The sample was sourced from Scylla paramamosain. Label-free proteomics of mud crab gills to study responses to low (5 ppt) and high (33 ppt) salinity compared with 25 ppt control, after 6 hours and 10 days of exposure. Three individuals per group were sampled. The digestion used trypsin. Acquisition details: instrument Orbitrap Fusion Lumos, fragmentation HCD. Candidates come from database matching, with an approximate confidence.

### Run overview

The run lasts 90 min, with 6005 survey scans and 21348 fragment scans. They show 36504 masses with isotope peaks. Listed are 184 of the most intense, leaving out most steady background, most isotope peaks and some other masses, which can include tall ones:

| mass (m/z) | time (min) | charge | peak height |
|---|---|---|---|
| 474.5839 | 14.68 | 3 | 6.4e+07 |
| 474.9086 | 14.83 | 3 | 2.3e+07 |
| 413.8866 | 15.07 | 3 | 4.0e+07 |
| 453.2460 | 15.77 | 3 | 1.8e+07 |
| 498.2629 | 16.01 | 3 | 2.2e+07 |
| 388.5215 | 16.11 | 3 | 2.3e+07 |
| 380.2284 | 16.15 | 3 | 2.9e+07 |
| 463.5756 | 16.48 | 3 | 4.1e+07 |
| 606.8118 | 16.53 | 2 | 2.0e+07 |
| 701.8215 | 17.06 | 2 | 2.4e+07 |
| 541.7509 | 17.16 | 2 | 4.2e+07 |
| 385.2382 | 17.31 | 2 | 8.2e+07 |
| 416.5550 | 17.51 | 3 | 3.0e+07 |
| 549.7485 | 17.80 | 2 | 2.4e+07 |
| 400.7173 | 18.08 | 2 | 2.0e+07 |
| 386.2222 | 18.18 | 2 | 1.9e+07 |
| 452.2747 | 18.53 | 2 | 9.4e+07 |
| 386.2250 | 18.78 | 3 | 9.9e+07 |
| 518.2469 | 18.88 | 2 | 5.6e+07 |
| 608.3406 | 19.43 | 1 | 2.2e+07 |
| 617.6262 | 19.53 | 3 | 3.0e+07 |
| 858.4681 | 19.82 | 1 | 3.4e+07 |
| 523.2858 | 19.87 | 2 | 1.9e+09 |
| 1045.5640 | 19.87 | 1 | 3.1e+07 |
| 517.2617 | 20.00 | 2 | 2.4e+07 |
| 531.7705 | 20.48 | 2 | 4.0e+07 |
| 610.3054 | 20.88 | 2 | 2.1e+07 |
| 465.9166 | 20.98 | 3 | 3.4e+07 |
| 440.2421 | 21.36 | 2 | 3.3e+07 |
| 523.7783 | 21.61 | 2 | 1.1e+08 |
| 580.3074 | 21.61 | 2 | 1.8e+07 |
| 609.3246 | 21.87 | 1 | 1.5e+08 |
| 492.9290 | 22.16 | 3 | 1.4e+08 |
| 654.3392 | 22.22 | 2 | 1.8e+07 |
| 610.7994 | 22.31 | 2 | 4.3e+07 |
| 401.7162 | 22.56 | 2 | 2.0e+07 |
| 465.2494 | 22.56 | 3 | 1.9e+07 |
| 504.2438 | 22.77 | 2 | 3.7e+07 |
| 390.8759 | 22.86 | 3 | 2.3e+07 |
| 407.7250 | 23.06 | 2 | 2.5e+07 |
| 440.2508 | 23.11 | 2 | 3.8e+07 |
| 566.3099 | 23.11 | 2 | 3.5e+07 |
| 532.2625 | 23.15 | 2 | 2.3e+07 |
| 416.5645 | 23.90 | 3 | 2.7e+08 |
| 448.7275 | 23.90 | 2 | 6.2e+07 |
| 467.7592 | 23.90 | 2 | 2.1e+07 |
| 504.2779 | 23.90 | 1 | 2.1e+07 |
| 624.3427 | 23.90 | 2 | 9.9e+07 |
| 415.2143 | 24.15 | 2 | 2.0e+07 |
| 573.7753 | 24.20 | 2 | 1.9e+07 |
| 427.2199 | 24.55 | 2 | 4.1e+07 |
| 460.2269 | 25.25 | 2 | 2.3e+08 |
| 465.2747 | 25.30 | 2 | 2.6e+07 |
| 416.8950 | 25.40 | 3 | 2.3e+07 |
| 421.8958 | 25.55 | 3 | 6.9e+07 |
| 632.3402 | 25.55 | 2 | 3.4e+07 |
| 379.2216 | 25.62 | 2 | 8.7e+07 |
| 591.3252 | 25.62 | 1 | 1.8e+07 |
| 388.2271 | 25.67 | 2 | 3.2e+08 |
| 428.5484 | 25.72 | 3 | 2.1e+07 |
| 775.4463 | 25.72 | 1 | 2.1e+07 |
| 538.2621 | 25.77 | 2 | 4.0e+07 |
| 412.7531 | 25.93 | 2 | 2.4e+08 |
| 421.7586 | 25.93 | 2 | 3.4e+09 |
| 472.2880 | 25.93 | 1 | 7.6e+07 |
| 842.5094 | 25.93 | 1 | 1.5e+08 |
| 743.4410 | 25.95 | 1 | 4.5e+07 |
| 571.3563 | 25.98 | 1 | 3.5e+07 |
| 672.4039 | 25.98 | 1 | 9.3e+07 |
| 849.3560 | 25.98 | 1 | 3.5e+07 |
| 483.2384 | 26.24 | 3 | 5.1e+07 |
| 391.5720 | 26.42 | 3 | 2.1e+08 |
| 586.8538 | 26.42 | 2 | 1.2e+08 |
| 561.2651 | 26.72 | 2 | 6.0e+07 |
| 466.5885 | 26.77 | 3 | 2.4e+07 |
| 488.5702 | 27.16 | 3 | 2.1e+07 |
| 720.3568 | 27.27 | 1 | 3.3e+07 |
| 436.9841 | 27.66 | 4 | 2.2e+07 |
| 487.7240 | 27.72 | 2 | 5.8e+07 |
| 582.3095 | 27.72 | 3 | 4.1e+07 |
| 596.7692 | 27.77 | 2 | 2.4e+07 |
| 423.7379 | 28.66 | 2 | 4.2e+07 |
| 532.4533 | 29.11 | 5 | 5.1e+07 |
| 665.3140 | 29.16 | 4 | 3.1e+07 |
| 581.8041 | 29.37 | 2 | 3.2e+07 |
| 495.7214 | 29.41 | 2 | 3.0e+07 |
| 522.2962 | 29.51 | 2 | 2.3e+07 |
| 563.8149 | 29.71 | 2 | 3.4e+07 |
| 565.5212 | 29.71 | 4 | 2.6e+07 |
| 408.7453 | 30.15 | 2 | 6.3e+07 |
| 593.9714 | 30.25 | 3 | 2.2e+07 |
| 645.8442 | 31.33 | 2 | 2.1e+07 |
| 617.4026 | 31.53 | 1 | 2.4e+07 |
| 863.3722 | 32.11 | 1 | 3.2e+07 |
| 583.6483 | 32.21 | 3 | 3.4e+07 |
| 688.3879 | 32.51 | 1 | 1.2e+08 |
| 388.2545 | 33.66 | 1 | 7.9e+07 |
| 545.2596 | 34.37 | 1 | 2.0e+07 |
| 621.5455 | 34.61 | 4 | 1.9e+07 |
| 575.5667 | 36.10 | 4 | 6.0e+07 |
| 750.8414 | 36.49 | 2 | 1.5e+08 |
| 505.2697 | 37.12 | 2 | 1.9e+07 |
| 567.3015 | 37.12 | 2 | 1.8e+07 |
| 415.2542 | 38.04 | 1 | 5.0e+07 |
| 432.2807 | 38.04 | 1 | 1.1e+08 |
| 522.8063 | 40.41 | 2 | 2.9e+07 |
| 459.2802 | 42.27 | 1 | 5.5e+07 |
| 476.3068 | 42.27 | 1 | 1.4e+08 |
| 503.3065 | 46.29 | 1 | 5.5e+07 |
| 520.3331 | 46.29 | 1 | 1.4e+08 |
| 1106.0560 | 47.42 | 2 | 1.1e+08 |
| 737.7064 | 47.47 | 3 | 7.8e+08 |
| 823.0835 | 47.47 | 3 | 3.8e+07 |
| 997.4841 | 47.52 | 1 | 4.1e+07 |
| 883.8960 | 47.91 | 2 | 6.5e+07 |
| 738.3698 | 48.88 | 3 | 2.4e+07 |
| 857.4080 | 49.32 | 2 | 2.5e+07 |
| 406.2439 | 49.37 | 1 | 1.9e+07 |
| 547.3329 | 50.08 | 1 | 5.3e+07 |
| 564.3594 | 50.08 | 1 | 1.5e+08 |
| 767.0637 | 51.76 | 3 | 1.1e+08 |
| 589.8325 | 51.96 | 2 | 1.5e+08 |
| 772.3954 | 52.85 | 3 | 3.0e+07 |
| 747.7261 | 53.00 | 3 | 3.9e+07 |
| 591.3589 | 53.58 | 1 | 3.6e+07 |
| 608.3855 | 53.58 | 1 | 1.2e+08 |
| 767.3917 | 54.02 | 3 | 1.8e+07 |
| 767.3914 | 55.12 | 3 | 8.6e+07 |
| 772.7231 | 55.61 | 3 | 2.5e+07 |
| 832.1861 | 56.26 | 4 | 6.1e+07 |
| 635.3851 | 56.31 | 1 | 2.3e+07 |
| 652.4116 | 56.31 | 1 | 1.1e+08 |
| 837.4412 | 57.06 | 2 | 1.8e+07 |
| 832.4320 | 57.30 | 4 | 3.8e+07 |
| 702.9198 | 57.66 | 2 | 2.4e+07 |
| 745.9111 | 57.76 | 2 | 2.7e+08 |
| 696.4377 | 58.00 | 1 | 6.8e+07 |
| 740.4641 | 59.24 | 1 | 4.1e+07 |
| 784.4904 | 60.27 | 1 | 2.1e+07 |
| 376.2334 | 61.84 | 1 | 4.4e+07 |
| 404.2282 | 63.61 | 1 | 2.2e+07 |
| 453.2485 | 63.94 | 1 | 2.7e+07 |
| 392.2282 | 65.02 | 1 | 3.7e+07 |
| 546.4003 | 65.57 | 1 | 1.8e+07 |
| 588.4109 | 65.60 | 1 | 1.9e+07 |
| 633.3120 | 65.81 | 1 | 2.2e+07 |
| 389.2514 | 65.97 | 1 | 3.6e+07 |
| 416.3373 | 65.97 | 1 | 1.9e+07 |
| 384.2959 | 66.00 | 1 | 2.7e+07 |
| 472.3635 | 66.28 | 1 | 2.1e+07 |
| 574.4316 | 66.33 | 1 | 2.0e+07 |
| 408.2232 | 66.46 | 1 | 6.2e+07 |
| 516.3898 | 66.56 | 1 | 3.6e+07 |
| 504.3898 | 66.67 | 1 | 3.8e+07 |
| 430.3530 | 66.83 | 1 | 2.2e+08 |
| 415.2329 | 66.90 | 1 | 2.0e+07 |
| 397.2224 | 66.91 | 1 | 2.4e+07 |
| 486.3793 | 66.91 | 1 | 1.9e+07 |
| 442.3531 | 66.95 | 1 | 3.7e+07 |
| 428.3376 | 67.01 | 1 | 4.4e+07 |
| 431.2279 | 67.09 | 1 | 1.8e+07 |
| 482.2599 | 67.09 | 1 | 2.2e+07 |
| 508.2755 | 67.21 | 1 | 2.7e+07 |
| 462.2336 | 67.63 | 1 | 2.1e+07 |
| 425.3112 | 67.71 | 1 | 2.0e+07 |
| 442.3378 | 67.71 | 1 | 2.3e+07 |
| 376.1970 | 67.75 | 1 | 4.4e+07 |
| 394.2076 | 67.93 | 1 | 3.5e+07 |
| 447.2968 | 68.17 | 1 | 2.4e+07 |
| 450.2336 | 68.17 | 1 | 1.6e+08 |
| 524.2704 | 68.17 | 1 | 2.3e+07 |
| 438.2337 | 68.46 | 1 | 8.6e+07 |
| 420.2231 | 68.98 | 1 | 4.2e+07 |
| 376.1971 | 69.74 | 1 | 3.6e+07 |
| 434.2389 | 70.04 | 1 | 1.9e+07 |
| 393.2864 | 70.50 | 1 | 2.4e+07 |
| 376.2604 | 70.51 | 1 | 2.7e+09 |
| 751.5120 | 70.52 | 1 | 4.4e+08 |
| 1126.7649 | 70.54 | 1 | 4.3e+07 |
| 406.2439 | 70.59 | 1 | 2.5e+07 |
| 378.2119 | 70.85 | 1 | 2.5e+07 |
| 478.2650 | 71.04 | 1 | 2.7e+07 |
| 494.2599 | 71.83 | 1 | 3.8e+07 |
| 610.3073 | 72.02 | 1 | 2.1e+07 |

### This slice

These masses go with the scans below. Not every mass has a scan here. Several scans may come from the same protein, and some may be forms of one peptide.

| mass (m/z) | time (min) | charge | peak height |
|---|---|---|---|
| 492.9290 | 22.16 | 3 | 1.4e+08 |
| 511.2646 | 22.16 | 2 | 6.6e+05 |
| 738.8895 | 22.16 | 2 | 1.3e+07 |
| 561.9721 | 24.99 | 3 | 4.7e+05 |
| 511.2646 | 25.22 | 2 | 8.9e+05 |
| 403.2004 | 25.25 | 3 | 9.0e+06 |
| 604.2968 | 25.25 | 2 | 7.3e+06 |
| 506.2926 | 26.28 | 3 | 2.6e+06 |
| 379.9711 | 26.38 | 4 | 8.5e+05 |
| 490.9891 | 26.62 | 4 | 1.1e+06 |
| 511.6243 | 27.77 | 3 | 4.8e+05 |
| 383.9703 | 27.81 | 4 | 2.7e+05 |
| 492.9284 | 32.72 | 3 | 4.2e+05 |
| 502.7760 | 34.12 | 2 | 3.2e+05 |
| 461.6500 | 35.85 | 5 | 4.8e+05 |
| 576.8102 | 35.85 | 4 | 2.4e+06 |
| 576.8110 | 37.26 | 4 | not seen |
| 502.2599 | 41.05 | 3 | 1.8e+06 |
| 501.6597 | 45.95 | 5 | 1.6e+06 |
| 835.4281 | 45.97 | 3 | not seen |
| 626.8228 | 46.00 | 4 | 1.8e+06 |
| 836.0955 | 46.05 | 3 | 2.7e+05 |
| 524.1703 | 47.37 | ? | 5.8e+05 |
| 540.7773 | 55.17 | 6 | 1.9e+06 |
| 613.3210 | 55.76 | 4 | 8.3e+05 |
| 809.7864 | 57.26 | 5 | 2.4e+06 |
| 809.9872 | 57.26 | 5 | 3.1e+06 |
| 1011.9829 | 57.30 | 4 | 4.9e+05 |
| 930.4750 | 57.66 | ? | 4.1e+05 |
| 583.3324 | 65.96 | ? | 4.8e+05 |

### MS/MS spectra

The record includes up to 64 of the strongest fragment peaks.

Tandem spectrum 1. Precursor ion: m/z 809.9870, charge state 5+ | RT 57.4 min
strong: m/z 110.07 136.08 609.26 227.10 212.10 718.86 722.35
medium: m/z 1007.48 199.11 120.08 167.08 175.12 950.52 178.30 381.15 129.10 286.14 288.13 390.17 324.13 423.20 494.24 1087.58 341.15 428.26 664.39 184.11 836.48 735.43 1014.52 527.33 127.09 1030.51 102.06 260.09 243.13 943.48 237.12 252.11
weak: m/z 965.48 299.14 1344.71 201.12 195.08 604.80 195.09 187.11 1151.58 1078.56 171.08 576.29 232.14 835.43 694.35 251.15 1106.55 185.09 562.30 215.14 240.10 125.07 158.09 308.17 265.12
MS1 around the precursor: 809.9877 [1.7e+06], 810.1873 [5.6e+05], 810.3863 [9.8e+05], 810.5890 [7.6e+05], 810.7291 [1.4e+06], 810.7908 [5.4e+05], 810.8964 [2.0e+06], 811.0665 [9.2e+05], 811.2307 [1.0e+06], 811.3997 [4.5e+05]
Putative peptide: DAHGIDILGDVIESSTYSPNPEYYGSLHNTAHVM[Oxidation]LGR with an M+1 precursor
Probability correct: 0.85
Other contenders: nothing close
Protein: Hemocyanin subunit 1 (A0A0U1ZVT9)
Ion assignments: 175.12 [y1], 232.14 [y2], 1014.52 [y9], 1151.58 [y10], 576.29 [y10^2], 324.13 [b3], 381.15 [b4], 494.24 [b5], 609.26 [b6], 722.35 [b7], 835.43 [b8], 1007.48 [b10], 1106.55 [b11], 158.09 [y1-NH3], 428.26 [y4-CH4SO], 527.33 [y5-CH4SO], 664.39 [y6-CH4SO], 735.43 [y7-CH4SO], 836.48 [y8-CH4SO], 950.52 [y9-CH4SO], 1087.58 [y10-CH4SO], 1344.71 [y13-CH4SO], 694.35 [a7], 286.14 [internal-GID], 308.17 [internal-HGI], 341.15 [internal-NPE], 390.17 [internal-PEY], 423.20 [internal-HGID], 102.06 [Imm-E], 110.07 [Imm-H], 136.08 [Imm-Y]

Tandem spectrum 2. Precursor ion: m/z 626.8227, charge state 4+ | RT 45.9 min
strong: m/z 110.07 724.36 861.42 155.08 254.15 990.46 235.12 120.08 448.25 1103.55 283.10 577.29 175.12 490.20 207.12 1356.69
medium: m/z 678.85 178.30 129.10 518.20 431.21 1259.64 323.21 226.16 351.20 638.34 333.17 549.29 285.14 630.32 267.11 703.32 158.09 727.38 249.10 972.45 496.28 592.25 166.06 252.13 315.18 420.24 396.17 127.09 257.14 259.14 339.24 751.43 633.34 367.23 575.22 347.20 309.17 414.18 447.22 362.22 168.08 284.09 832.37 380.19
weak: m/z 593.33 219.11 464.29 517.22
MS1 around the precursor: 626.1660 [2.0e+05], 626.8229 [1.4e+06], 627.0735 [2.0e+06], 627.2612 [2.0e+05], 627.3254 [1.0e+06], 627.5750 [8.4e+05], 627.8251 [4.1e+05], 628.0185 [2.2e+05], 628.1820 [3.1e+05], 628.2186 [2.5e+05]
Putative peptide: QGDPHGKFALPPGVLEHFETATR
Probability correct: 0.99
Other contenders: nothing close
Protein: Hemocyanin subunit 1 (A0A0U1ZVT9)
Ion assignments: 175.12 [y1], 347.20 [y3], 448.25 [y4], 577.29 [y5], 724.36 [y6], 861.42 [y7], 431.21 [y7^2], 990.46 [y8], 1103.55 [y9], 1259.64 [y11], 630.32 [y11^2], 1356.69 [y12], 678.85 [y12^2], 727.38 [y13^2], 638.34 [y17^3], 592.25 [b6], 259.14 [y2-NH3], 972.45 [y8-H2O], 168.08 [b2-H2O], 283.10 [b3-H2O], 284.09 [b3-NH3], 517.22 [b5-H2O], 518.20 [b5-NH3], 575.22 [b6-NH3], 703.32 [b7-NH3], 158.09 [a2], 127.09 [internal-PG-CO], 155.08 [internal-PG], 207.12 [internal-PH-CO], 219.11 [internal-FA], 235.12 [internal-PH], 249.10 [internal-EH-H2O], 252.13 [internal-PPG], 254.15 [internal-PGV], 257.14 [internal-HF-CO], 267.11 [internal-EH], 285.14 [internal-HF], 351.20 [internal-PPGV], 367.23 [internal-PGVL], 380.19 [internal-LEH], 396.17 [internal-EHF-H2O], 414.18 [internal-EHF], 420.24 [internal-PHGK], 464.29 [internal-PPGVL], 496.28 [internal-PGVLE], 593.33 [internal-PPGVLE], 633.34 [internal-PGVLEH], 110.07 [Imm-H], 120.08 [Imm-F]

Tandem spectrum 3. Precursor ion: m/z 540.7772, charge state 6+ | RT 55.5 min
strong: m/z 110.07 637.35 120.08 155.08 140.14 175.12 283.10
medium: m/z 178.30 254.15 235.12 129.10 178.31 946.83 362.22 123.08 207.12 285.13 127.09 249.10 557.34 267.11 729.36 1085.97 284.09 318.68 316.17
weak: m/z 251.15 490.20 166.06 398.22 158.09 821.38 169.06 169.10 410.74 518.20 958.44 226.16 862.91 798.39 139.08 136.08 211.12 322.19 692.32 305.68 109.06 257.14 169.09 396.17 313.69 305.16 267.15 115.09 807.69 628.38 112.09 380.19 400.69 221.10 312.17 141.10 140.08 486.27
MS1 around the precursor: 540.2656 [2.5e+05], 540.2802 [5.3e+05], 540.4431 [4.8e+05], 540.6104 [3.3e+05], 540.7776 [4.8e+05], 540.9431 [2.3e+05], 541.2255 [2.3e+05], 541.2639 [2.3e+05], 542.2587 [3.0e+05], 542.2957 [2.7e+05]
Putative peptide: QGDPHGKFALPPGVLEHFETATRDPAFFR with an M+2 precursor
Probability correct: 0.60
Other contenders: nothing close
Protein: Hemocyanin subunit 1 (A0A0U1ZVT9), if the peptide is right
Ion assignments: 175.12 [y1], 322.19 [y2], 637.35 [y5], 729.36 [y12^2], 305.16 [y2-NH3], 169.06 [b2-NH3], 283.10 [b3-H2O], 284.09 [b3-NH3], 518.20 [b5-NH3], 158.09 [a2], 127.09 [internal-PG-CO], 141.10 [internal-PA-CO], 155.08 [internal-PG], 169.10 [internal-PA], 207.12 [internal-PH-CO], 235.12 [internal-PH], 249.10 [internal-EH-H2O], 254.15 [internal-PGV], 257.14 [internal-HF-CO], 267.11 [internal-EH], 285.13 [internal-HF], 316.17 [internal-PAF], 380.19 [internal-LEH], 110.07 [Imm-H], 112.09 [Imm-R-NH3], 120.08 [Imm-F]

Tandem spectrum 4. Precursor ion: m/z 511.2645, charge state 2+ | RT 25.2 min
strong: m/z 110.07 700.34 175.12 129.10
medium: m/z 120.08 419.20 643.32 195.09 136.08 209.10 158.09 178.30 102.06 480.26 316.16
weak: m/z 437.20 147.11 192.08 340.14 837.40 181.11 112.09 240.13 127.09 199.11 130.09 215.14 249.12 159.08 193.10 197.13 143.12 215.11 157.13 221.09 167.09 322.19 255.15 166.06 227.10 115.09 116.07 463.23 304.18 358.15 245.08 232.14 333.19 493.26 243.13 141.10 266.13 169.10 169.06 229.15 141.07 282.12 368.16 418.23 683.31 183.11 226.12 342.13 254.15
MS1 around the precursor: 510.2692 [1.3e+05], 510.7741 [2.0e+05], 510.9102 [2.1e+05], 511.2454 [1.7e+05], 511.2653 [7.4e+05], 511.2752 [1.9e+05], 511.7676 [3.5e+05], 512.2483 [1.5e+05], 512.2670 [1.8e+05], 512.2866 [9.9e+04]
Putative peptide: IAHGYFTGR
Probability correct: 0.99
Other contenders: nothing close
Protein: Hemocyanin subunit 1 (A0A0U1ZVT9)
Ion assignments: 175.12 [y1], 232.14 [y2], 333.19 [y3], 480.26 [y4], 643.32 [y5], 700.34 [y6], 837.40 [y7], 419.20 [y7^2], 322.19 [b3], 158.09 [y1-NH3], 215.11 [y2-NH3], 316.16 [y3-NH3], 463.23 [y4-NH3], 683.31 [y6-NH3], 304.18 [b3-H2O], 157.13 [a2], 141.07 [internal-TG-H2O], 159.08 [internal-TG], 167.09 [internal-HG-CO], 181.11 [internal-AH-CO], 193.10 [internal-GY-CO], 195.09 [internal-HG], 209.10 [internal-AH], 221.09 [internal-GY], 249.12 [internal-FT], 266.13 [internal-AHG], 358.15 [internal-HGY], 368.16 [internal-GYF], 110.07 [Imm-H], 112.09 [Imm-R-NH3], 120.08 [Imm-F], 136.08 [Imm-Y]

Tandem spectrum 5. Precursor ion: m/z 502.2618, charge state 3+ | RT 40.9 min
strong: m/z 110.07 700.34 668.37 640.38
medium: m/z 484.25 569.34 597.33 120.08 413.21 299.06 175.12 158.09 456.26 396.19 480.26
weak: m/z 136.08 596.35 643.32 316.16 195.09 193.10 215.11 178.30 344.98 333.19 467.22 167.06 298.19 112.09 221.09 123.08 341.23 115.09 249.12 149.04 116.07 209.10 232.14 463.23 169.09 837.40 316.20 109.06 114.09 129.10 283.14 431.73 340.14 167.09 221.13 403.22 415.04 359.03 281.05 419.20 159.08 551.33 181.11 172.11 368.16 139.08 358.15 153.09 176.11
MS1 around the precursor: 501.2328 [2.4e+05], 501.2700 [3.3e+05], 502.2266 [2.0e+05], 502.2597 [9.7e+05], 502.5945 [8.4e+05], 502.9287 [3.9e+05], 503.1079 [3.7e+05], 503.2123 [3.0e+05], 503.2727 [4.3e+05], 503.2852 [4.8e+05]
Against scan 4, the neutral mass is about 483.25 Da heavier. Shared peaks include that scan's y1, y2, y3, y4, y5, y6, y7 and y7^2.
Putative peptide: [Formyl]-IRDAIAHGYFTGR
Probability correct: 0.90
Other contenders: nothing close
Protein: Hemocyanin subunit 1 (A0A0U1ZVT9)
Ion assignments: 175.12 [y1], 232.14 [y2], 333.19 [y3], 480.26 [y4], 643.32 [y5], 700.34 [y6], 837.40 [y7], 419.20 [y7^2], 298.19 [b2], 413.21 [b3], 484.25 [b4], 597.33 [b5], 668.37 [b6], 403.22 [b7^2], 431.73 [b8^2], 158.09 [y1-NH3], 215.11 [y2-NH3], 316.16 [y3-NH3], 463.23 [y4-NH3], 396.19 [b3-NH3], 467.22 [b4-NH3], 114.09 [a1], 456.26 [a4], 569.34 [a5], 640.38 [a6], 159.08 [internal-TG], 167.09 [internal-HG-CO], 181.11 [internal-AH-CO], 193.10 [internal-GY-CO], 195.09 [internal-HG], 209.10 [internal-AH], 221.09 [internal-GY], 221.13 [internal-FT-CO], 249.12 [internal-FT], 358.15 [internal-HGY], 368.16 [internal-GYF], 110.07 [Imm-H], 112.09 [Imm-R-NH3], 120.08 [Imm-F], 136.08 [Imm-Y]

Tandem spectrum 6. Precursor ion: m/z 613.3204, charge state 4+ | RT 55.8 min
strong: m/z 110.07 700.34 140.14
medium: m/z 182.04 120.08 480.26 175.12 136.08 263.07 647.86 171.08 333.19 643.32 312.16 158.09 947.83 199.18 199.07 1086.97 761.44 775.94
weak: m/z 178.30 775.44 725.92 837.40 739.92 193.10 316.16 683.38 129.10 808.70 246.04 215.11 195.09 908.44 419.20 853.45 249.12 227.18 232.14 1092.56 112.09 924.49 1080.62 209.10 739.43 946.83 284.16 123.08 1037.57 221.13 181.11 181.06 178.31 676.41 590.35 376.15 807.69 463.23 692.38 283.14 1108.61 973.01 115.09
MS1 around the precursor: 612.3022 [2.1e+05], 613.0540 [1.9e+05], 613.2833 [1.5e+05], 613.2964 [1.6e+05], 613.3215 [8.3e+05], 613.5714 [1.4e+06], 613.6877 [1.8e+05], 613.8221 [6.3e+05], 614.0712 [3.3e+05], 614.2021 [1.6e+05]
Against scan 4, the neutral mass is about 1428.74 Da heavier. Shared peaks include that scan's y1, y2, y3, y4, y5, y6, y7 and y7^2.
Putative peptide: DM[Oxidation]LILESRIRDAIAHGYFTGR
Probability correct: 0.99
Other contenders: nothing close
Protein: Hemocyanin subunit 1 (A0A0U1ZVT9)
Ion assignments: 175.12 [y1], 232.14 [y2], 333.19 [y3], 480.26 [y4], 643.32 [y5], 700.34 [y6], 837.40 [y7], 419.20 [y7^2], 908.44 [y8], 1092.56 [y10], 692.38 [y18^3], 263.07 [b2], 376.15 [b3], 158.09 [y1-NH3], 215.11 [y2-NH3], 316.16 [y3-NH3], 463.23 [y4-NH3], 973.01 [y17-NH3^2], 199.07 [b2-CH4SO], 312.16 [b3-CH4SO], 181.11 [internal-AH-CO], 195.09 [internal-HG], 199.18 [internal-LI-CO], 209.10 [internal-AH], 221.13 [internal-FT-CO], 227.18 [internal-LI], 249.12 [internal-FT], 110.07 [Imm-H], 112.09 [Imm-R-NH3], 120.08 [Imm-F], 136.08 [Imm-Y]

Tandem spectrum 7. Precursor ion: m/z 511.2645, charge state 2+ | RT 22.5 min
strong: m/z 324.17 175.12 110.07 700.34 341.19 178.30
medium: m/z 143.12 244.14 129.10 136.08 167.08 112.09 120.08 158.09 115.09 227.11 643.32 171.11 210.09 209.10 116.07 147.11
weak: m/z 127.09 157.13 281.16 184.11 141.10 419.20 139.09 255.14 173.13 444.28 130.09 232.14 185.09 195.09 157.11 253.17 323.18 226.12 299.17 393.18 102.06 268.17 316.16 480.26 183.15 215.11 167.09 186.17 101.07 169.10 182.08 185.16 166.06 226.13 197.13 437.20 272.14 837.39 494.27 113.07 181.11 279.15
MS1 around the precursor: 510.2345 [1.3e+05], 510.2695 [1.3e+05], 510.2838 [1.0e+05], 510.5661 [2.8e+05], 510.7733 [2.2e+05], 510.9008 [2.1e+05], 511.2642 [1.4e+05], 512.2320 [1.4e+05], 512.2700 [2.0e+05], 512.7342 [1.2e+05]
Same precursor as scan 4, but 3 min earlier. Recurring here: scan 4's y1, y2, y4, y5, y6, y7 and y7^2.
Putative peptide: IAHGYFTGR
Probability correct: 0.99
Other contenders: nothing close
Protein: Hemocyanin subunit 1 (A0A0U1ZVT9)
Ion assignments: 175.12 [y1], 232.14 [y2], 480.26 [y4], 643.32 [y5], 700.34 [y6], 837.39 [y7], 419.20 [y7^2], 157.11 [y1-H2O], 158.09 [y1-NH3], 215.11 [y2-NH3], 316.16 [y3-NH3], 157.13 [a2], 110.07 [Imm-H], 112.09 [Imm-R-NH3], 120.08 [Imm-F], 136.08 [Imm-Y]

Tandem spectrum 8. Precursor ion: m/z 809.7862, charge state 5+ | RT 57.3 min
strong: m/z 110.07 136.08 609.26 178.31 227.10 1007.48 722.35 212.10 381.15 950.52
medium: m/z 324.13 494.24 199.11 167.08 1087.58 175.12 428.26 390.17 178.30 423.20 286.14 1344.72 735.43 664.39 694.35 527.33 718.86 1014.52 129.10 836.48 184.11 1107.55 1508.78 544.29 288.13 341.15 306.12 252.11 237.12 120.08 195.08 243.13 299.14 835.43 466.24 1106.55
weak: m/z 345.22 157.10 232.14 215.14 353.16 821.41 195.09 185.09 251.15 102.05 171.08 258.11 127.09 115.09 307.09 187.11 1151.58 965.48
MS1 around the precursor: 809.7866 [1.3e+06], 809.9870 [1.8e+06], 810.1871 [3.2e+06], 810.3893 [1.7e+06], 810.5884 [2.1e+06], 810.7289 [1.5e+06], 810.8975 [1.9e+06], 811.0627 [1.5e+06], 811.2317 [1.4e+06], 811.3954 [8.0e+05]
Putative peptide: DAHGIDILGDVIESSTYSPNPEYYGSLHNTAHVM[Oxidation]LGR
Probability correct: 0.90
Other contenders: nothing close
Protein: Hemocyanin subunit 1 (A0A0U1ZVT9)
Ion assignments: 175.12 [y1], 232.14 [y2], 345.22 [y3], 1014.52 [y9], 1151.58 [y10], 324.13 [b3], 381.15 [b4], 494.24 [b5], 609.26 [b6], 722.35 [b7], 835.43 [b8], 1007.48 [b10], 1106.55 [b11], 428.26 [y4-CH4SO], 527.33 [y5-CH4SO], 664.39 [y6-CH4SO], 735.43 [y7-CH4SO], 836.48 [y8-CH4SO], 950.52 [y9-CH4SO], 1087.58 [y10-CH4SO], 1344.72 [y13-CH4SO], 306.12 [b3-H2O], 353.16 [a4], 466.24 [a5], 694.35 [a7], 157.10 [internal-SP-CO], 167.08 [internal-SP-H2O], 184.11 [internal-PN-CO], 185.09 [internal-SP], 195.09 [internal-HG], 199.11 [internal-PE-CO], 212.10 [internal-PN], 215.14 [internal-IE-CO], 227.10 [internal-PE], 243.13 [internal-IE], 251.15 [internal-LH], 252.11 [internal-HN], 286.14 [internal-GID], 341.15 [internal-NPE], 390.17 [internal-PEY], 423.20 [internal-HGID], 102.05 [Imm-E], 110.07 [Imm-H], 136.08 [Imm-Y], 1107.55 [b11 iso1]

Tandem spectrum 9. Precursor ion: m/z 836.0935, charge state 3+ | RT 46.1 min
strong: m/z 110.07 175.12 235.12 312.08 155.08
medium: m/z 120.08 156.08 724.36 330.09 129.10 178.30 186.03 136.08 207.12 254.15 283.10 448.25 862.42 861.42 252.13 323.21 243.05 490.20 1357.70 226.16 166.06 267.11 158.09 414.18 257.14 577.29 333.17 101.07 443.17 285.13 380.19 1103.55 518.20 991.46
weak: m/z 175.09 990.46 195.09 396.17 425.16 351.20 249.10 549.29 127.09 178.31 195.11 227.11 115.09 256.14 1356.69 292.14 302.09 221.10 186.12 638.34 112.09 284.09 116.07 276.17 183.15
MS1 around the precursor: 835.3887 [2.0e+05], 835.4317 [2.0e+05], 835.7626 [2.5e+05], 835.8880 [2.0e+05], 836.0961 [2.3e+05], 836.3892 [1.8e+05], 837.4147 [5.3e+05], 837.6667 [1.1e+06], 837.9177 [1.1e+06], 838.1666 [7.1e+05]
Putative peptide: QGDPHGKFALPPGVLEHFETATR with an M+2 precursor
Probability correct: 0.85
Other contenders: nothing close
Protein: Hemocyanin subunit 1 (A0A0U1ZVT9)
Ion assignments: 175.12 [y1], 276.17 [y2], 448.25 [y4], 577.29 [y5], 724.36 [y6], 861.42 [y7], 990.46 [y8], 1103.55 [y9], 1356.69 [y12], 283.10 [b3-H2O], 284.09 [b3-NH3], 518.20 [b5-NH3], 101.07 [a1], 158.09 [a2], 252.13 [internal-PPG], 254.15 [internal-PGV], 292.14 [internal-PHG], 351.20 [internal-PPGV], 380.19 [internal-LEH], 396.17 [internal-EHF-H2O], 414.18 [internal-EHF], 638.34 [internal-PHGKFA], 110.07 [Imm-H], 112.09 [Imm-R-NH3], 120.08 [Imm-F], 862.42 [y7 iso1], 991.46 [y8 iso1], 1357.70 [y12 iso1]

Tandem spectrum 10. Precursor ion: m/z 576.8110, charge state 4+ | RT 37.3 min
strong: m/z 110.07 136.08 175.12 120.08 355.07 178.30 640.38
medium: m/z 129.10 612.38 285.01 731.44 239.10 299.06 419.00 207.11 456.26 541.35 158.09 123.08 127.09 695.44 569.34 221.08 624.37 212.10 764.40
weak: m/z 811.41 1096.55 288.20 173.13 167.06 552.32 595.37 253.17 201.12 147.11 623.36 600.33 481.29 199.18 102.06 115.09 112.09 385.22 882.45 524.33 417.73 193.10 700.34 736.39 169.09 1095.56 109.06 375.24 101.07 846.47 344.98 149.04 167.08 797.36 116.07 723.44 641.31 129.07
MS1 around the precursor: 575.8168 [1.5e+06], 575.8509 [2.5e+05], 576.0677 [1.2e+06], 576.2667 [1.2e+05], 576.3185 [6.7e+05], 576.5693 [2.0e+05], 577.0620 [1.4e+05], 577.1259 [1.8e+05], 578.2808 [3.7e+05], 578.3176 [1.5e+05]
Putative peptide: IRDAIAHGYFTGRDGSVISIR
Probability correct: 0.99
Other contenders: nothing close
Protein: Hemocyanin subunit 1 (A0A0U1ZVT9)
Ion assignments: 175.12 [y1], 288.20 [y2], 375.24 [y3], 731.44 [y7], 846.47 [y8], 764.40 [y14^2], 385.22 [b3], 456.26 [b4], 569.34 [b5], 640.38 [b6], 417.73 [b8^2], 158.09 [y1-NH3], 253.17 [b2-NH3], 127.09 [b2-NH3^2], 541.35 [a5], 612.38 [a6], 173.13 [internal-IS-CO], 201.12 [internal-IS], 110.07 [Imm-H], 112.09 [Imm-R-NH3], 120.08 [Imm-F], 136.08 [Imm-Y]
Probable co-eluting peptide: RIPNAAVLLEQPNFHSHTVR (4+, m/z 575.57): 481.29 [b4], 552.32 [b5], 623.36 [b6], 736.39 [y6]

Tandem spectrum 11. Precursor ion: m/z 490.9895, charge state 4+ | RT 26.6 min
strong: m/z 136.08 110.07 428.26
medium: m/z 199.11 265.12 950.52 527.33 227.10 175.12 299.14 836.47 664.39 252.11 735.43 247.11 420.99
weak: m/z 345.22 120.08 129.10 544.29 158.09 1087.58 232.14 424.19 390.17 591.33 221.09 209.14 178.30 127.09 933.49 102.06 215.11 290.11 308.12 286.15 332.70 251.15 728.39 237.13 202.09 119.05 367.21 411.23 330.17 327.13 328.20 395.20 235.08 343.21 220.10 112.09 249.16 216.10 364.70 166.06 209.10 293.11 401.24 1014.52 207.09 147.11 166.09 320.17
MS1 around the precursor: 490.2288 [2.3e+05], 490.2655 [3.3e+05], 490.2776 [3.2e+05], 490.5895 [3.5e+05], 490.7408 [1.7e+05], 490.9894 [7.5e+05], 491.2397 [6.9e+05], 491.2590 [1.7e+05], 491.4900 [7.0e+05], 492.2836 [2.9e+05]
Against scan 8, this peptide measures about 2083.97 Da lighter. Recurring here: scan 8's y1, y2, y3 and y9.
Putative peptide: PEYYGSLHNTAHVM[Oxidation]LGR
Probability correct: 0.99
Other contenders: nothing close
Protein: Hemocyanin subunit 1 (A0A0U1ZVT9)
Ion assignments: 175.12 [y1], 232.14 [y2], 345.22 [y3], 591.33 [y5], 728.39 [y6], 364.70 [y6^2], 1014.52 [y9], 227.10 [b2], 390.17 [b3], 158.09 [y1-NH3], 215.11 [y2-NH3], 328.20 [y3-NH3], 428.26 [y4-CH4SO], 527.33 [y5-CH4SO], 664.39 [y6-CH4SO], 332.70 [y6-CH4SO^2], 735.43 [y7-CH4SO], 836.47 [y8-CH4SO], 950.52 [y9-CH4SO], 1087.58 [y10-CH4SO], 199.11 [a2], 209.10 [internal-AH], 209.14 [internal-HV-CO], 216.10 [internal-NT], 221.09 [internal-YG], 237.13 [internal-HV], 251.15 [internal-LH], 252.11 [internal-HN], 265.12 [internal-EY-CO], 290.11 [internal-YGS-H2O], 293.11 [internal-EY], 299.14 [internal-YY-CO], 308.12 [internal-YGS], 327.13 [internal-YY], 395.20 [internal-GSLH], 424.19 [internal-HNTA], 102.06 [Imm-E], 110.07 [Imm-H], 112.09 [Imm-R-NH3], 136.08 [Imm-Y]

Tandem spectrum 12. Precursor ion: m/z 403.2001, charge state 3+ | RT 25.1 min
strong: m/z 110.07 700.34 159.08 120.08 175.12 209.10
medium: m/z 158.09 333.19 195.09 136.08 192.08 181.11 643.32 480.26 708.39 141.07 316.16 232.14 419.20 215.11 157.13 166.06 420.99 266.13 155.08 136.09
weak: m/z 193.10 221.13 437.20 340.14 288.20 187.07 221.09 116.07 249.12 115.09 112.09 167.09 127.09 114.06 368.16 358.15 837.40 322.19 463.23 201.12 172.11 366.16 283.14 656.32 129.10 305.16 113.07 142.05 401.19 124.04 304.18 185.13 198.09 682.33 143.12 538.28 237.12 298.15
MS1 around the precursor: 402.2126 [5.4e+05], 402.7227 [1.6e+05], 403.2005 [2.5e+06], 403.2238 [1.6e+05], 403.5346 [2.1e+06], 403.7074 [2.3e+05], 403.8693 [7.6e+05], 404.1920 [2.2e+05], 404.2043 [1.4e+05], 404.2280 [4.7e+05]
Against scan 4, this peptide measures about 186.06 Da heavier. Recurring here: scan 4's y1, y2, y3, y4, y5, y6, y7 and y7^2.
Putative peptide: DAIAHGYFTGR
Probability correct: 0.99
Other contenders: nothing close
Protein: Hemocyanin subunit 1 (A0A0U1ZVT9)
Ion assignments: 175.12 [y1], 232.14 [y2], 333.19 [y3], 480.26 [y4], 643.32 [y5], 700.34 [y6], 837.40 [y7], 419.20 [y7^2], 187.07 [b2], 283.14 [b6^2], 158.09 [y1-NH3], 215.11 [y2-NH3], 316.16 [y3-NH3], 463.23 [y4-NH3], 682.33 [y6-H2O], 159.08 [a2], 157.13 [internal-AI-CO], 167.09 [internal-HG-CO], 181.11 [internal-AH-CO], 185.13 [internal-AI], 193.10 [internal-GY-CO], 195.09 [internal-HG], 209.10 [internal-AH], 221.09 [internal-GY], 221.13 [internal-FT-CO], 249.12 [internal-FT], 266.13 [internal-AHG], 322.19 [internal-IAH], 358.15 [internal-HGY], 368.16 [internal-GYF], 110.07 [Imm-H], 112.09 [Imm-R-NH3], 120.08 [Imm-F], 136.08 [Imm-Y]

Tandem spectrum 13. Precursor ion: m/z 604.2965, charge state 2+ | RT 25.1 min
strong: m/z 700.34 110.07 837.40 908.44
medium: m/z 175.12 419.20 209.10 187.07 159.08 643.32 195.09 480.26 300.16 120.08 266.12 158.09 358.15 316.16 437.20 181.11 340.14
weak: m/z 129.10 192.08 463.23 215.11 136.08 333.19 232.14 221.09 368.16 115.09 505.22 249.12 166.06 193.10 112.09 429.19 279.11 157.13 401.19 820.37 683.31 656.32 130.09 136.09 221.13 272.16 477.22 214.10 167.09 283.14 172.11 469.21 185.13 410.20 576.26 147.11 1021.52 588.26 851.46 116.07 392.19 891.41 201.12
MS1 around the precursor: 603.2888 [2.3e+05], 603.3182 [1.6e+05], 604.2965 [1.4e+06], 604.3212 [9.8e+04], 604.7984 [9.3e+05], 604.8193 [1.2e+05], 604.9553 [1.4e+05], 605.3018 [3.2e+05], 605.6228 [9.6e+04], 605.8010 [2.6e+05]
The same neutral mass as scan 12, in a different charge state and at about the same time. Recurring here: scan 12's y1, y2, y3, y4, y5, y6, y7 and y7^2.
Putative peptide: DAIAHGYFTGR
Probability correct: 0.99
Other contenders: nothing close
Protein: Hemocyanin subunit 1 (A0A0U1ZVT9)
Ion assignments: 175.12 [y1], 232.14 [y2], 333.19 [y3], 480.26 [y4], 643.32 [y5], 700.34 [y6], 837.40 [y7], 419.20 [y7^2], 908.44 [y8], 1021.52 [y9], 187.07 [b2], 300.16 [b3], 283.14 [b6^2], 158.09 [y1-NH3], 215.11 [y2-NH3], 316.16 [y3-NH3], 463.23 [y4-NH3], 683.31 [y6-NH3], 820.37 [y7-NH3], 410.20 [y7-H2O^2], 891.41 [y8-NH3], 159.08 [a2], 272.16 [a3], 157.13 [internal-AI-CO], 167.09 [internal-HG-CO], 181.11 [internal-AH-CO], 185.13 [internal-AI], 193.10 [internal-GY-CO], 195.09 [internal-HG], 209.10 [internal-AH], 221.09 [internal-GY], 221.13 [internal-FT-CO], 249.12 [internal-FT], 266.12 [internal-AHG], 358.15 [internal-HGY], 368.16 [internal-GYF], 429.19 [internal-AHGY], 469.21 [internal-GYFT], 505.22 [internal-HGYF], 110.07 [Imm-H], 112.09 [Imm-R-NH3], 120.08 [Imm-F], 136.08 [Imm-Y]

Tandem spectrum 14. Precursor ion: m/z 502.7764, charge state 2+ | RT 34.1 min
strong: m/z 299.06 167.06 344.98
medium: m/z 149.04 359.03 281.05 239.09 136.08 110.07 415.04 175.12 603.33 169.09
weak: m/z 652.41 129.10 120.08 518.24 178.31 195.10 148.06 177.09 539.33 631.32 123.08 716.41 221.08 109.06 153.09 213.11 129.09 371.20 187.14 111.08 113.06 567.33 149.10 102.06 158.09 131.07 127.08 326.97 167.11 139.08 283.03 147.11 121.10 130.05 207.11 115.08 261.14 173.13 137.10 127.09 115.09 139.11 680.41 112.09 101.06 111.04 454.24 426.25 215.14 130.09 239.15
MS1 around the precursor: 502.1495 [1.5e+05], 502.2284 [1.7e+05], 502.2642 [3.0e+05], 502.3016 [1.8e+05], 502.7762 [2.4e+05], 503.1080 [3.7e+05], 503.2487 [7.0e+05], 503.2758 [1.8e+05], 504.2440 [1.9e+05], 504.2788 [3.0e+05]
Putative peptide: VRDM[Oxidation]LILE
Probability correct: 0.75
Other contenders: nothing close
Protein: Hemocyanin subunit 1 (A0A0U1ZVT9), if the peptide is right
Ion assignments: 148.06 [y1], 261.14 [y2], 371.20 [b3], 518.24 [b4], 631.32 [b5], 130.05 [y1-H2O], 239.15 [b2-NH3], 454.24 [b4-CH4SO], 567.33 [b5-CH4SO], 680.41 [b6-CH4SO], 603.33 [a5], 102.06 [Imm-E], 112.09 [Imm-R-NH3]

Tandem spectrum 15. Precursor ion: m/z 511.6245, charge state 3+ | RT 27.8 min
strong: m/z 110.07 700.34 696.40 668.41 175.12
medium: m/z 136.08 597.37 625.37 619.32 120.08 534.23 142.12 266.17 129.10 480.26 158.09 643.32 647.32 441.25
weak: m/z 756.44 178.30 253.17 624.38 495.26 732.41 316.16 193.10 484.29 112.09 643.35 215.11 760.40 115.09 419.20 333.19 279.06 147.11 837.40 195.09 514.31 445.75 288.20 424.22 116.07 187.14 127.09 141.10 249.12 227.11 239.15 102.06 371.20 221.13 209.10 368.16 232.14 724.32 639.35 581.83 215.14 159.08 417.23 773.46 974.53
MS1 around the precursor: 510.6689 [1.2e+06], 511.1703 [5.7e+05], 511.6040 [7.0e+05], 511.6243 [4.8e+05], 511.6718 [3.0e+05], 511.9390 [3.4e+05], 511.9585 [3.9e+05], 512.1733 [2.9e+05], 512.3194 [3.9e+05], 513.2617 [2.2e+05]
Putative peptide: VRDM[Dioxidation]LILESRIR
Probability correct: 0.90
Other contenders: nothing close
Protein: Hemocyanin subunit 1 (A0A0U1ZVT9)
Ion assignments: 175.12 [y1], 288.20 [y2], 266.17 [y4^2], 773.46 [y6], 581.83 [y9^2], 639.35 [y10^2], 371.20 [b3], 534.23 [b4], 647.32 [b5], 760.40 [b6], 158.09 [y1-NH3], 514.31 [y4-NH3], 643.35 [y5-NH3], 756.44 [y6-NH3], 239.15 [b2-NH3], 120.08 [b2-NH3^2], 619.32 [a5], 732.41 [a6], 102.06 [Imm-E], 112.09 [Imm-R-NH3]

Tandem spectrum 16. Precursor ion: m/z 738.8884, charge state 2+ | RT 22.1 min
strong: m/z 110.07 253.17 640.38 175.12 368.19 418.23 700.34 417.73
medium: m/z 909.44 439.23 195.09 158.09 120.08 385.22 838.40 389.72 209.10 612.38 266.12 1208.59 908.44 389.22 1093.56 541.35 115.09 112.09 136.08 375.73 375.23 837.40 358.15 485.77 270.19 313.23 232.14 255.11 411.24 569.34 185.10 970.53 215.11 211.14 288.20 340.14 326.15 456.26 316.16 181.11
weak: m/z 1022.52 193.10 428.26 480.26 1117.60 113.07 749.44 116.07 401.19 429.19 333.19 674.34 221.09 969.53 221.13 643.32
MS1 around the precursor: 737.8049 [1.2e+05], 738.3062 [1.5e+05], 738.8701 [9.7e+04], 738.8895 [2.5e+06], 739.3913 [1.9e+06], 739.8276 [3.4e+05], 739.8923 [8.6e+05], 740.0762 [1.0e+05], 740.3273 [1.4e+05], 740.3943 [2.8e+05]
Compared with scan 5, this peptide measures about 28.00 Da lighter. Shared peaks include scan 5's y1, y2, y3, y4, y5, y6 and y7. Moved by the same mass: that scan's b2 to 270.19, b3 to 385.22, b4 to 456.26, b5 to 569.34, b6 to 640.38.
Putative peptide: IRDAIAHGYFTGR
Probability correct: 0.99
Other contenders: nothing close
Protein: Hemocyanin subunit 1 (A0A0U1ZVT9)
Ion assignments: 175.12 [y1], 232.14 [y2], 333.19 [y3], 480.26 [y4], 643.32 [y5], 700.34 [y6], 837.40 [y7], 908.44 [y8], 270.19 [b2], 385.22 [b3], 456.26 [b4], 569.34 [b5], 640.38 [b6], 389.22 [b7^2], 417.73 [b8^2], 158.09 [y1-NH3], 215.11 [y2-NH3], 316.16 [y3-NH3], 253.17 [b2-NH3], 368.19 [b3-NH3], 439.23 [b4-NH3], 428.26 [a4], 541.35 [a5], 612.38 [a6], 181.11 [internal-AH-CO], 193.10 [internal-GY-CO], 195.09 [internal-HG], 209.10 [internal-AH], 221.09 [internal-GY], 266.12 [internal-AHG], 358.15 [internal-HGY], 429.19 [internal-AHGY], 110.07 [Imm-H], 112.09 [Imm-R-NH3], 120.08 [Imm-F], 136.08 [Imm-Y]

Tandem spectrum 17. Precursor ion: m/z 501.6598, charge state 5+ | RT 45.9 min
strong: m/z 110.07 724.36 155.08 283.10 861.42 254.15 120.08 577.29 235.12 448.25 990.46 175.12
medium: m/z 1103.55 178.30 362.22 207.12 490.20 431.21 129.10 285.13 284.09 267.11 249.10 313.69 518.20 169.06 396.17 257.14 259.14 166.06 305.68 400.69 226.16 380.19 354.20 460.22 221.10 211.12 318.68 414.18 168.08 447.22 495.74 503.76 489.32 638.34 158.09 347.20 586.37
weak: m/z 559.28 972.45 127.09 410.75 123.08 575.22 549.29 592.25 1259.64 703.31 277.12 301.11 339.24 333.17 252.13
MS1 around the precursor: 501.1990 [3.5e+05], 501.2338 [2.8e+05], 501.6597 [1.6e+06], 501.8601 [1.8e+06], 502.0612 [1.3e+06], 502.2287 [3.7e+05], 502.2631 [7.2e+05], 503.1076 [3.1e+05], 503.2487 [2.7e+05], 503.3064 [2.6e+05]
Same neutral mass as scan 2, in a different charge state and at about the same time. The peaks in common include that scan's y4, y5, y6, y7, y7^2, y8, y9 and y11.
Putative peptide: QGDPHGKFALPPGVLEHFETATR
Probability correct: 0.99
Other contenders: nothing close
Protein: Hemocyanin subunit 1 (A0A0U1ZVT9)
Ion assignments: 175.12 [y1], 347.20 [y3], 448.25 [y4], 577.29 [y5], 724.36 [y6], 861.42 [y7], 431.21 [y7^2], 990.46 [y8], 1103.55 [y9], 1259.64 [y11], 301.11 [b3], 592.25 [b6], 259.14 [y2-NH3], 559.28 [y5-H2O], 972.45 [y8-H2O], 168.08 [b2-H2O], 169.06 [b2-NH3], 283.10 [b3-H2O], 284.09 [b3-NH3], 518.20 [b5-NH3], 575.22 [b6-NH3], 703.31 [b7-NH3], 158.09 [a2], 127.09 [internal-PG-CO], 155.08 [internal-PG], 207.12 [internal-PH-CO], 235.12 [internal-PH], 249.10 [internal-EH-H2O], 252.13 [internal-PPG], 254.15 [internal-PGV], 257.14 [internal-HF-CO], 267.11 [internal-EH], 277.12 [internal-FE], 285.13 [internal-HF], 380.19 [internal-LEH], 396.17 [internal-EHF-H2O], 414.18 [internal-EHF], 638.34 [internal-PHGKFA], 110.07 [Imm-H], 120.08 [Imm-F]

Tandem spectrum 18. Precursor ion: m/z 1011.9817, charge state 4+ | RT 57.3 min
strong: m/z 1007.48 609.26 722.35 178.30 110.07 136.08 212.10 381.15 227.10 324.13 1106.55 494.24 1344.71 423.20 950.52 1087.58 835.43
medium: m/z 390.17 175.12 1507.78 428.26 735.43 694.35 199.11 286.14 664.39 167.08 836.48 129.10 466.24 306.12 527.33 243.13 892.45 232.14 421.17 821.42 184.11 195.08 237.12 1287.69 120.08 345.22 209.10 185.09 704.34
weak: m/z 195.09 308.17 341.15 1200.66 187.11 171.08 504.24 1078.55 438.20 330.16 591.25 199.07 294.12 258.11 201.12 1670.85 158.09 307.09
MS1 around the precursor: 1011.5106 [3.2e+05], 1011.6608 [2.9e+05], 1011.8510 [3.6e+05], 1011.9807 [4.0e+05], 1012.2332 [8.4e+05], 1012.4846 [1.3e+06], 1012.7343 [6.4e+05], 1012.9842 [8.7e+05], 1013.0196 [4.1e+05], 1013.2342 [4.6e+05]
The same neutral mass as scan 8, in a different charge state and at about the same time. Shared peaks include scan 8's b6, b7, b8, b10, b11, y1, y2 and y3.
Putative peptide: DAHGIDILGDVIESSTYSPNPEYYGSLHNTAHVM[Oxidation]LGR
Probability correct: 0.90
Other contenders: nothing close
Protein: Hemocyanin subunit 1 (A0A0U1ZVT9)
Ion assignments: 175.12 [y1], 232.14 [y2], 345.22 [y3], 324.13 [b3], 381.15 [b4], 494.24 [b5], 609.26 [b6], 722.35 [b7], 835.43 [b8], 892.45 [b9], 1007.48 [b10], 504.24 [b10^2], 1106.55 [b11], 158.09 [y1-NH3], 428.26 [y4-CH4SO], 527.33 [y5-CH4SO], 664.39 [y6-CH4SO], 735.43 [y7-CH4SO], 836.48 [y8-CH4SO], 950.52 [y9-CH4SO], 1087.58 [y10-CH4SO], 1200.66 [y11-CH4SO], 1287.69 [y12-CH4SO], 1344.71 [y13-CH4SO], 1507.78 [y14-CH4SO], 1670.85 [y15-CH4SO], 306.12 [b3-H2O], 591.25 [b6-H2O], 704.34 [b7-H2O], 466.24 [a5], 694.35 [a7], 1078.55 [a11], 167.08 [internal-SP-H2O], 184.11 [internal-PN-CO], 185.09 [internal-SP], 195.09 [internal-HG], 199.11 [internal-PE-CO], 201.12 [internal-SL], 209.10 [internal-AH], 212.10 [internal-PN], 227.10 [internal-PE], 243.13 [internal-IE], 286.14 [internal-GID], 308.17 [internal-HGI], 330.16 [internal-IES], 341.15 [internal-NPE], 390.17 [internal-PEY], 423.20 [internal-HGID], 438.20 [internal-PNPE], 110.07 [Imm-H], 136.08 [Imm-Y]

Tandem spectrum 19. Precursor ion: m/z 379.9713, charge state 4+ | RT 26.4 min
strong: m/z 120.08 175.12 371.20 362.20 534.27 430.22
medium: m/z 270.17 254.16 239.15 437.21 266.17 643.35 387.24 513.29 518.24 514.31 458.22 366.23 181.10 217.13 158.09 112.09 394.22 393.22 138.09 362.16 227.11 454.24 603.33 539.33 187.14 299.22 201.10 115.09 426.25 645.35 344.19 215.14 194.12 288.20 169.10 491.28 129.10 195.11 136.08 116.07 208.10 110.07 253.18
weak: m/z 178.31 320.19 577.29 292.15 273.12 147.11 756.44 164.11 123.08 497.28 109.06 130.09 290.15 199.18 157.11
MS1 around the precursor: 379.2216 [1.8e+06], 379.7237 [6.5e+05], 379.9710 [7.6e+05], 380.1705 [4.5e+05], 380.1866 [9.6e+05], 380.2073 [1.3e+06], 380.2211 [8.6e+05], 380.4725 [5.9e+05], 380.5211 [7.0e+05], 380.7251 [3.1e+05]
Against scan 15, this peptide measures about 16.00 Da lighter. Recurring here: that scan's b3, y1, y2 and y4^2. Moved by the same mass: scan 15's b4 to 518.24.
Putative peptide: VRDM[Oxidation]LILESRIR
Probability correct: 0.99
Other contenders: nothing close
Protein: Hemocyanin subunit 1 (A0A0U1ZVT9)
Ion assignments: 175.12 [y1], 288.20 [y2], 266.17 [y4^2], 387.24 [y6^2], 371.20 [b3], 518.24 [b4], 157.11 [y1-H2O], 158.09 [y1-NH3], 514.31 [y4-NH3], 643.35 [y5-NH3], 756.44 [y6-NH3], 239.15 [b2-NH3], 120.08 [b2-NH3^2], 454.24 [b4-CH4SO], 112.09 [Imm-R-NH3]

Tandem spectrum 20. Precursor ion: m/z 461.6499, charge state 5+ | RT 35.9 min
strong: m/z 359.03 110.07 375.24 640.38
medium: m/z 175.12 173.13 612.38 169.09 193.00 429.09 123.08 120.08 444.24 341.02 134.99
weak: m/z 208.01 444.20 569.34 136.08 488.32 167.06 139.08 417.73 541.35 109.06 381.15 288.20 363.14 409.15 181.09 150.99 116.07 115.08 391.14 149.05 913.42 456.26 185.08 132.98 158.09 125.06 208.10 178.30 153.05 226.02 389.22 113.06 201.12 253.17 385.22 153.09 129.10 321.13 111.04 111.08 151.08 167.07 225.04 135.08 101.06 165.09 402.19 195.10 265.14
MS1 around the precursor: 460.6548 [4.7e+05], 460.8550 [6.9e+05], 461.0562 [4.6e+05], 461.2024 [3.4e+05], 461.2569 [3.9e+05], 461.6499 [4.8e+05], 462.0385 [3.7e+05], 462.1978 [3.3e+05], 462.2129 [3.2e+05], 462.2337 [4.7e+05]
The same neutral mass as scan 10, at another charge. Shared peaks include that scan's b3, b4, b5, b6, b8^2, y1, y2 and y3.
Putative peptide: IRDAIAHGYFTGRDGSVISIR
Probability correct: 0.99
Other contenders: nothing close
Protein: Hemocyanin subunit 1 (A0A0U1ZVT9)
Ion assignments: 175.12 [y1], 288.20 [y2], 375.24 [y3], 488.32 [y4], 385.22 [b3], 456.26 [b4], 569.34 [b5], 640.38 [b6], 389.22 [b7^2], 417.73 [b8^2], 158.09 [y1-NH3], 253.17 [b2-NH3], 541.35 [a5], 612.38 [a6], 110.07 [Imm-H], 120.08 [Imm-F], 136.08 [Imm-Y]

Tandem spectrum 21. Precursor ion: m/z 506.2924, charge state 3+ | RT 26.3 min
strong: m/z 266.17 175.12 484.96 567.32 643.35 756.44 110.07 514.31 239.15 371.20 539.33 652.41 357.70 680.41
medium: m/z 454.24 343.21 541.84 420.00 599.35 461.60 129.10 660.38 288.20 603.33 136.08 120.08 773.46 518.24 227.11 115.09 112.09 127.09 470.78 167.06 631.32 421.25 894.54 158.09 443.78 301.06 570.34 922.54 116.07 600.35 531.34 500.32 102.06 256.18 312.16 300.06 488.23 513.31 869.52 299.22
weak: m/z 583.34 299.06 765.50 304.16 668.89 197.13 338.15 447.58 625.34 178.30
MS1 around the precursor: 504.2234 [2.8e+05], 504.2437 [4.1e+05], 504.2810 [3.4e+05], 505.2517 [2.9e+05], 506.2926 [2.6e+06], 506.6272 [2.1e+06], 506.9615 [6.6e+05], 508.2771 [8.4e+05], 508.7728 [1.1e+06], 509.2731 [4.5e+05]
The same neutral mass as scan 19, in a different charge state and at about the same time. The peaks in common include that scan's b3, b4, y1, y2 and y4^2.
Putative peptide: VRDM[Oxidation]LILESRIR
Probability correct: 0.99
Other contenders: nothing close
Protein: Hemocyanin subunit 1 (A0A0U1ZVT9)
Ion assignments: 175.12 [y1], 288.20 [y2], 531.34 [y4], 266.17 [y4^2], 660.38 [y5], 773.46 [y6], 443.78 [y7^2], 500.32 [y8^2], 256.18 [b2], 371.20 [b3], 518.24 [b4], 631.32 [b5], 158.09 [y1-NH3], 514.31 [y4-NH3], 643.35 [y5-NH3], 756.44 [y6-NH3], 869.52 [y7-NH3], 239.15 [b2-NH3], 120.08 [b2-NH3^2], 454.24 [b4-CH4SO], 567.32 [b5-CH4SO], 680.41 [b6-CH4SO], 922.54 [b8-CH4SO], 343.21 [a3], 603.33 [a5], 484.96 [prec-CH4SO^3], 102.06 [Imm-E], 112.09 [Imm-R-NH3]

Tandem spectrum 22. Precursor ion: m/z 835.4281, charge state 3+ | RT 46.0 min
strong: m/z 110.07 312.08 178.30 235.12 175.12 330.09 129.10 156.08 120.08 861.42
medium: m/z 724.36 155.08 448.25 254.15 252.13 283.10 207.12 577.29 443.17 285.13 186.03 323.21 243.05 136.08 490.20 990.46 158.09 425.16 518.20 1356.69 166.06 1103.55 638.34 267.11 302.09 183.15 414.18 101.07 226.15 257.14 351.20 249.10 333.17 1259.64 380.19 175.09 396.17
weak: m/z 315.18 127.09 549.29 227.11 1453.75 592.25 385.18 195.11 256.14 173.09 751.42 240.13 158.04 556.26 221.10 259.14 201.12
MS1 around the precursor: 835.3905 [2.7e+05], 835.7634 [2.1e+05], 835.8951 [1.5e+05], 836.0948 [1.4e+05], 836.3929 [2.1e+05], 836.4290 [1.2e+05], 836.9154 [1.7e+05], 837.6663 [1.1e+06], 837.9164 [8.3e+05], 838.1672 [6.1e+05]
The same neutral mass as scan 17, in a different charge state and at about the same time. Shared peaks include scan 17's y1, y4, y5, y6, y7, y8, y9 and y11.
Putative peptide: QGDPHGKFALPPGVLEHFETATR
Probability correct: 0.99
Other contenders: nothing close
Protein: Hemocyanin subunit 1 (A0A0U1ZVT9)
Ion assignments: 175.12 [y1], 448.25 [y4], 577.29 [y5], 724.36 [y6], 861.42 [y7], 990.46 [y8], 1103.55 [y9], 1259.64 [y11], 1356.69 [y12], 1453.75 [y13], 592.25 [b6], 259.14 [y2-NH3], 283.10 [b3-H2O], 518.20 [b5-NH3], 101.07 [a1], 158.09 [a2], 252.13 [internal-PPG], 254.15 [internal-PGV], 351.20 [internal-PPGV], 380.19 [internal-LEH], 396.17 [internal-EHF-H2O], 414.18 [internal-EHF], 638.34 [internal-PHGKFA], 110.07 [Imm-H], 120.08 [Imm-F]

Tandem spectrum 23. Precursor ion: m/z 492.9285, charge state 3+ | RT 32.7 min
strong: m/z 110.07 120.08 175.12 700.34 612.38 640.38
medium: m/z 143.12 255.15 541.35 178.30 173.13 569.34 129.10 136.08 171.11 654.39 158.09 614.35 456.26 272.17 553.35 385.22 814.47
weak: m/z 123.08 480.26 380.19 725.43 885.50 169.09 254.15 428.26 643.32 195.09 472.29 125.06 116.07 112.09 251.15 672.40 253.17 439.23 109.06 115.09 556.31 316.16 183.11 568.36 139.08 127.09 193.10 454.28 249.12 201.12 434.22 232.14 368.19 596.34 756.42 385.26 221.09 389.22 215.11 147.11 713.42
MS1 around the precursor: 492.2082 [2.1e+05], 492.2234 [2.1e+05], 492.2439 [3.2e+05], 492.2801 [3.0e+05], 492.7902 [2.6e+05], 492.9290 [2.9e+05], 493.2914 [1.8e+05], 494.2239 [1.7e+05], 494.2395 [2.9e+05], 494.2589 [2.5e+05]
The same neutral mass as scan 16, at another charge, but 11 min later. Shared peaks include scan 16's b5, b6, b7^2, y1, y2, y4, y5 and y6.
Putative peptide: IRDAIAHGYFTGR
Probability correct: 0.99
Other contenders: nothing close
Protein: Hemocyanin subunit 1 (A0A0U1ZVT9)
Ion assignments: 175.12 [y1], 232.14 [y2], 480.26 [y4], 643.32 [y5], 700.34 [y6], 385.22 [b3], 456.26 [b4], 569.34 [b5], 640.38 [b6], 389.22 [b7^2], 158.09 [y1-NH3], 215.11 [y2-NH3], 316.16 [y3-NH3], 253.17 [b2-NH3], 127.09 [b2-NH3^2], 368.19 [b3-NH3], 439.23 [b4-NH3], 428.26 [a4], 541.35 [a5], 612.38 [a6], 193.10 [internal-GY-CO], 195.09 [internal-HG], 221.09 [internal-GY], 249.12 [internal-FT], 110.07 [Imm-H], 112.09 [Imm-R-NH3], 120.08 [Imm-F], 136.08 [Imm-Y]

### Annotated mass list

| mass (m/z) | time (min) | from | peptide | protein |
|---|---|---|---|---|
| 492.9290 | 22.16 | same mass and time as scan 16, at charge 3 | IRDAIAHGYFTGR | Hemocyanin subunit 1 (A0A0U1ZVT9) |
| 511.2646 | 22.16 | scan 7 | IAHGYFTGR | Hemocyanin subunit 1 (A0A0U1ZVT9) |
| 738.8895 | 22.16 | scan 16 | IRDAIAHGYFTGR | Hemocyanin subunit 1 (A0A0U1ZVT9) |
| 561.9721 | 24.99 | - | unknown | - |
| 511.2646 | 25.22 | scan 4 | IAHGYFTGR | Hemocyanin subunit 1 (A0A0U1ZVT9) |
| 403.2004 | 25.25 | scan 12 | DAIAHGYFTGR | Hemocyanin subunit 1 (A0A0U1ZVT9) |
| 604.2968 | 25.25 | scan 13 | DAIAHGYFTGR | Hemocyanin subunit 1 (A0A0U1ZVT9) |
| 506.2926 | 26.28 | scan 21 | VRDM[Oxidation]LILESRIR | Hemocyanin subunit 1 (A0A0U1ZVT9) |
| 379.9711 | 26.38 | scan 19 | VRDM[Oxidation]LILESRIR | Hemocyanin subunit 1 (A0A0U1ZVT9) |
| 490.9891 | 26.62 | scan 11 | PEYYGSLHNTAHVM[Oxidation]LGR | Hemocyanin subunit 1 (A0A0U1ZVT9) |
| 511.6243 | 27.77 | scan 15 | VRDM[Dioxidation]LILESRIR | Hemocyanin subunit 1 (A0A0U1ZVT9) |
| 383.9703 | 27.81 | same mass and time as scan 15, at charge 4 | VRDM[Dioxidation]LILESRIR | Hemocyanin subunit 1 (A0A0U1ZVT9) |
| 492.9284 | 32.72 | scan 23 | IRDAIAHGYFTGR | Hemocyanin subunit 1 (A0A0U1ZVT9) |
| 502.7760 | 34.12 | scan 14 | VRDM[Oxidation]LILE (uncertain) | Hemocyanin subunit 1 (A0A0U1ZVT9), if the peptide is right |
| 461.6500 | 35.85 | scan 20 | IRDAIAHGYFTGRDGSVISIR | Hemocyanin subunit 1 (A0A0U1ZVT9) |
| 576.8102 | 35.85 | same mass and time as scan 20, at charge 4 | IRDAIAHGYFTGRDGSVISIR | Hemocyanin subunit 1 (A0A0U1ZVT9) |
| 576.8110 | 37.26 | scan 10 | IRDAIAHGYFTGRDGSVISIR | Hemocyanin subunit 1 (A0A0U1ZVT9) |
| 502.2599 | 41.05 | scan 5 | [Formyl]-IRDAIAHGYFTGR | Hemocyanin subunit 1 (A0A0U1ZVT9) |
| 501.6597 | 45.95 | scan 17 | QGDPHGKFALPPGVLEHFETATR | Hemocyanin subunit 1 (A0A0U1ZVT9) |
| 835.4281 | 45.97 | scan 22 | QGDPHGKFALPPGVLEHFETATR | Hemocyanin subunit 1 (A0A0U1ZVT9) |
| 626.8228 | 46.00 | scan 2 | QGDPHGKFALPPGVLEHFETATR | Hemocyanin subunit 1 (A0A0U1ZVT9) |
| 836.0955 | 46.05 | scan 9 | QGDPHGKFALPPGVLEHFETATR with an M+2 precursor | Hemocyanin subunit 1 (A0A0U1ZVT9) |
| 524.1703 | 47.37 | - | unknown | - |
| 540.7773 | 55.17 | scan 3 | QGDPHGKFALPPGVLEHFETATRDPAFFR with an M+2 precursor (uncertain) | Hemocyanin subunit 1 (A0A0U1ZVT9), if the peptide is right |
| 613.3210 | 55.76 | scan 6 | DM[Oxidation]LILESRIRDAIAHGYFTGR | Hemocyanin subunit 1 (A0A0U1ZVT9) |
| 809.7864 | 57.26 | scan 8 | DAHGIDILGDVIESSTYSPNPEYYGSLHNTAHVM[Oxidation]LGR | Hemocyanin subunit 1 (A0A0U1ZVT9) |
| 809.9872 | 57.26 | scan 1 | DAHGIDILGDVIESSTYSPNPEYYGSLHNTAHVM[Oxidation]LGR with an M+1 precursor | Hemocyanin subunit 1 (A0A0U1ZVT9) |
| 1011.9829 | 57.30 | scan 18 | DAHGIDILGDVIESSTYSPNPEYYGSLHNTAHVM[Oxidation]LGR | Hemocyanin subunit 1 (A0A0U1ZVT9) |
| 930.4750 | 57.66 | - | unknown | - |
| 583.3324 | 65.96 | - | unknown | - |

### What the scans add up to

- Scans 1, 2, 4, 5, 6, 7, 8, 9, 10, 11, 12, 13, 15, 16, 17, 18, 19, 20, 21, 22 and 23: 9 peptides of Hemocyanin subunit 1 (A0A0U1ZVT9). These scans cover residues 309-399 of its 676 residues. Scans 3 and 14 may belong here too.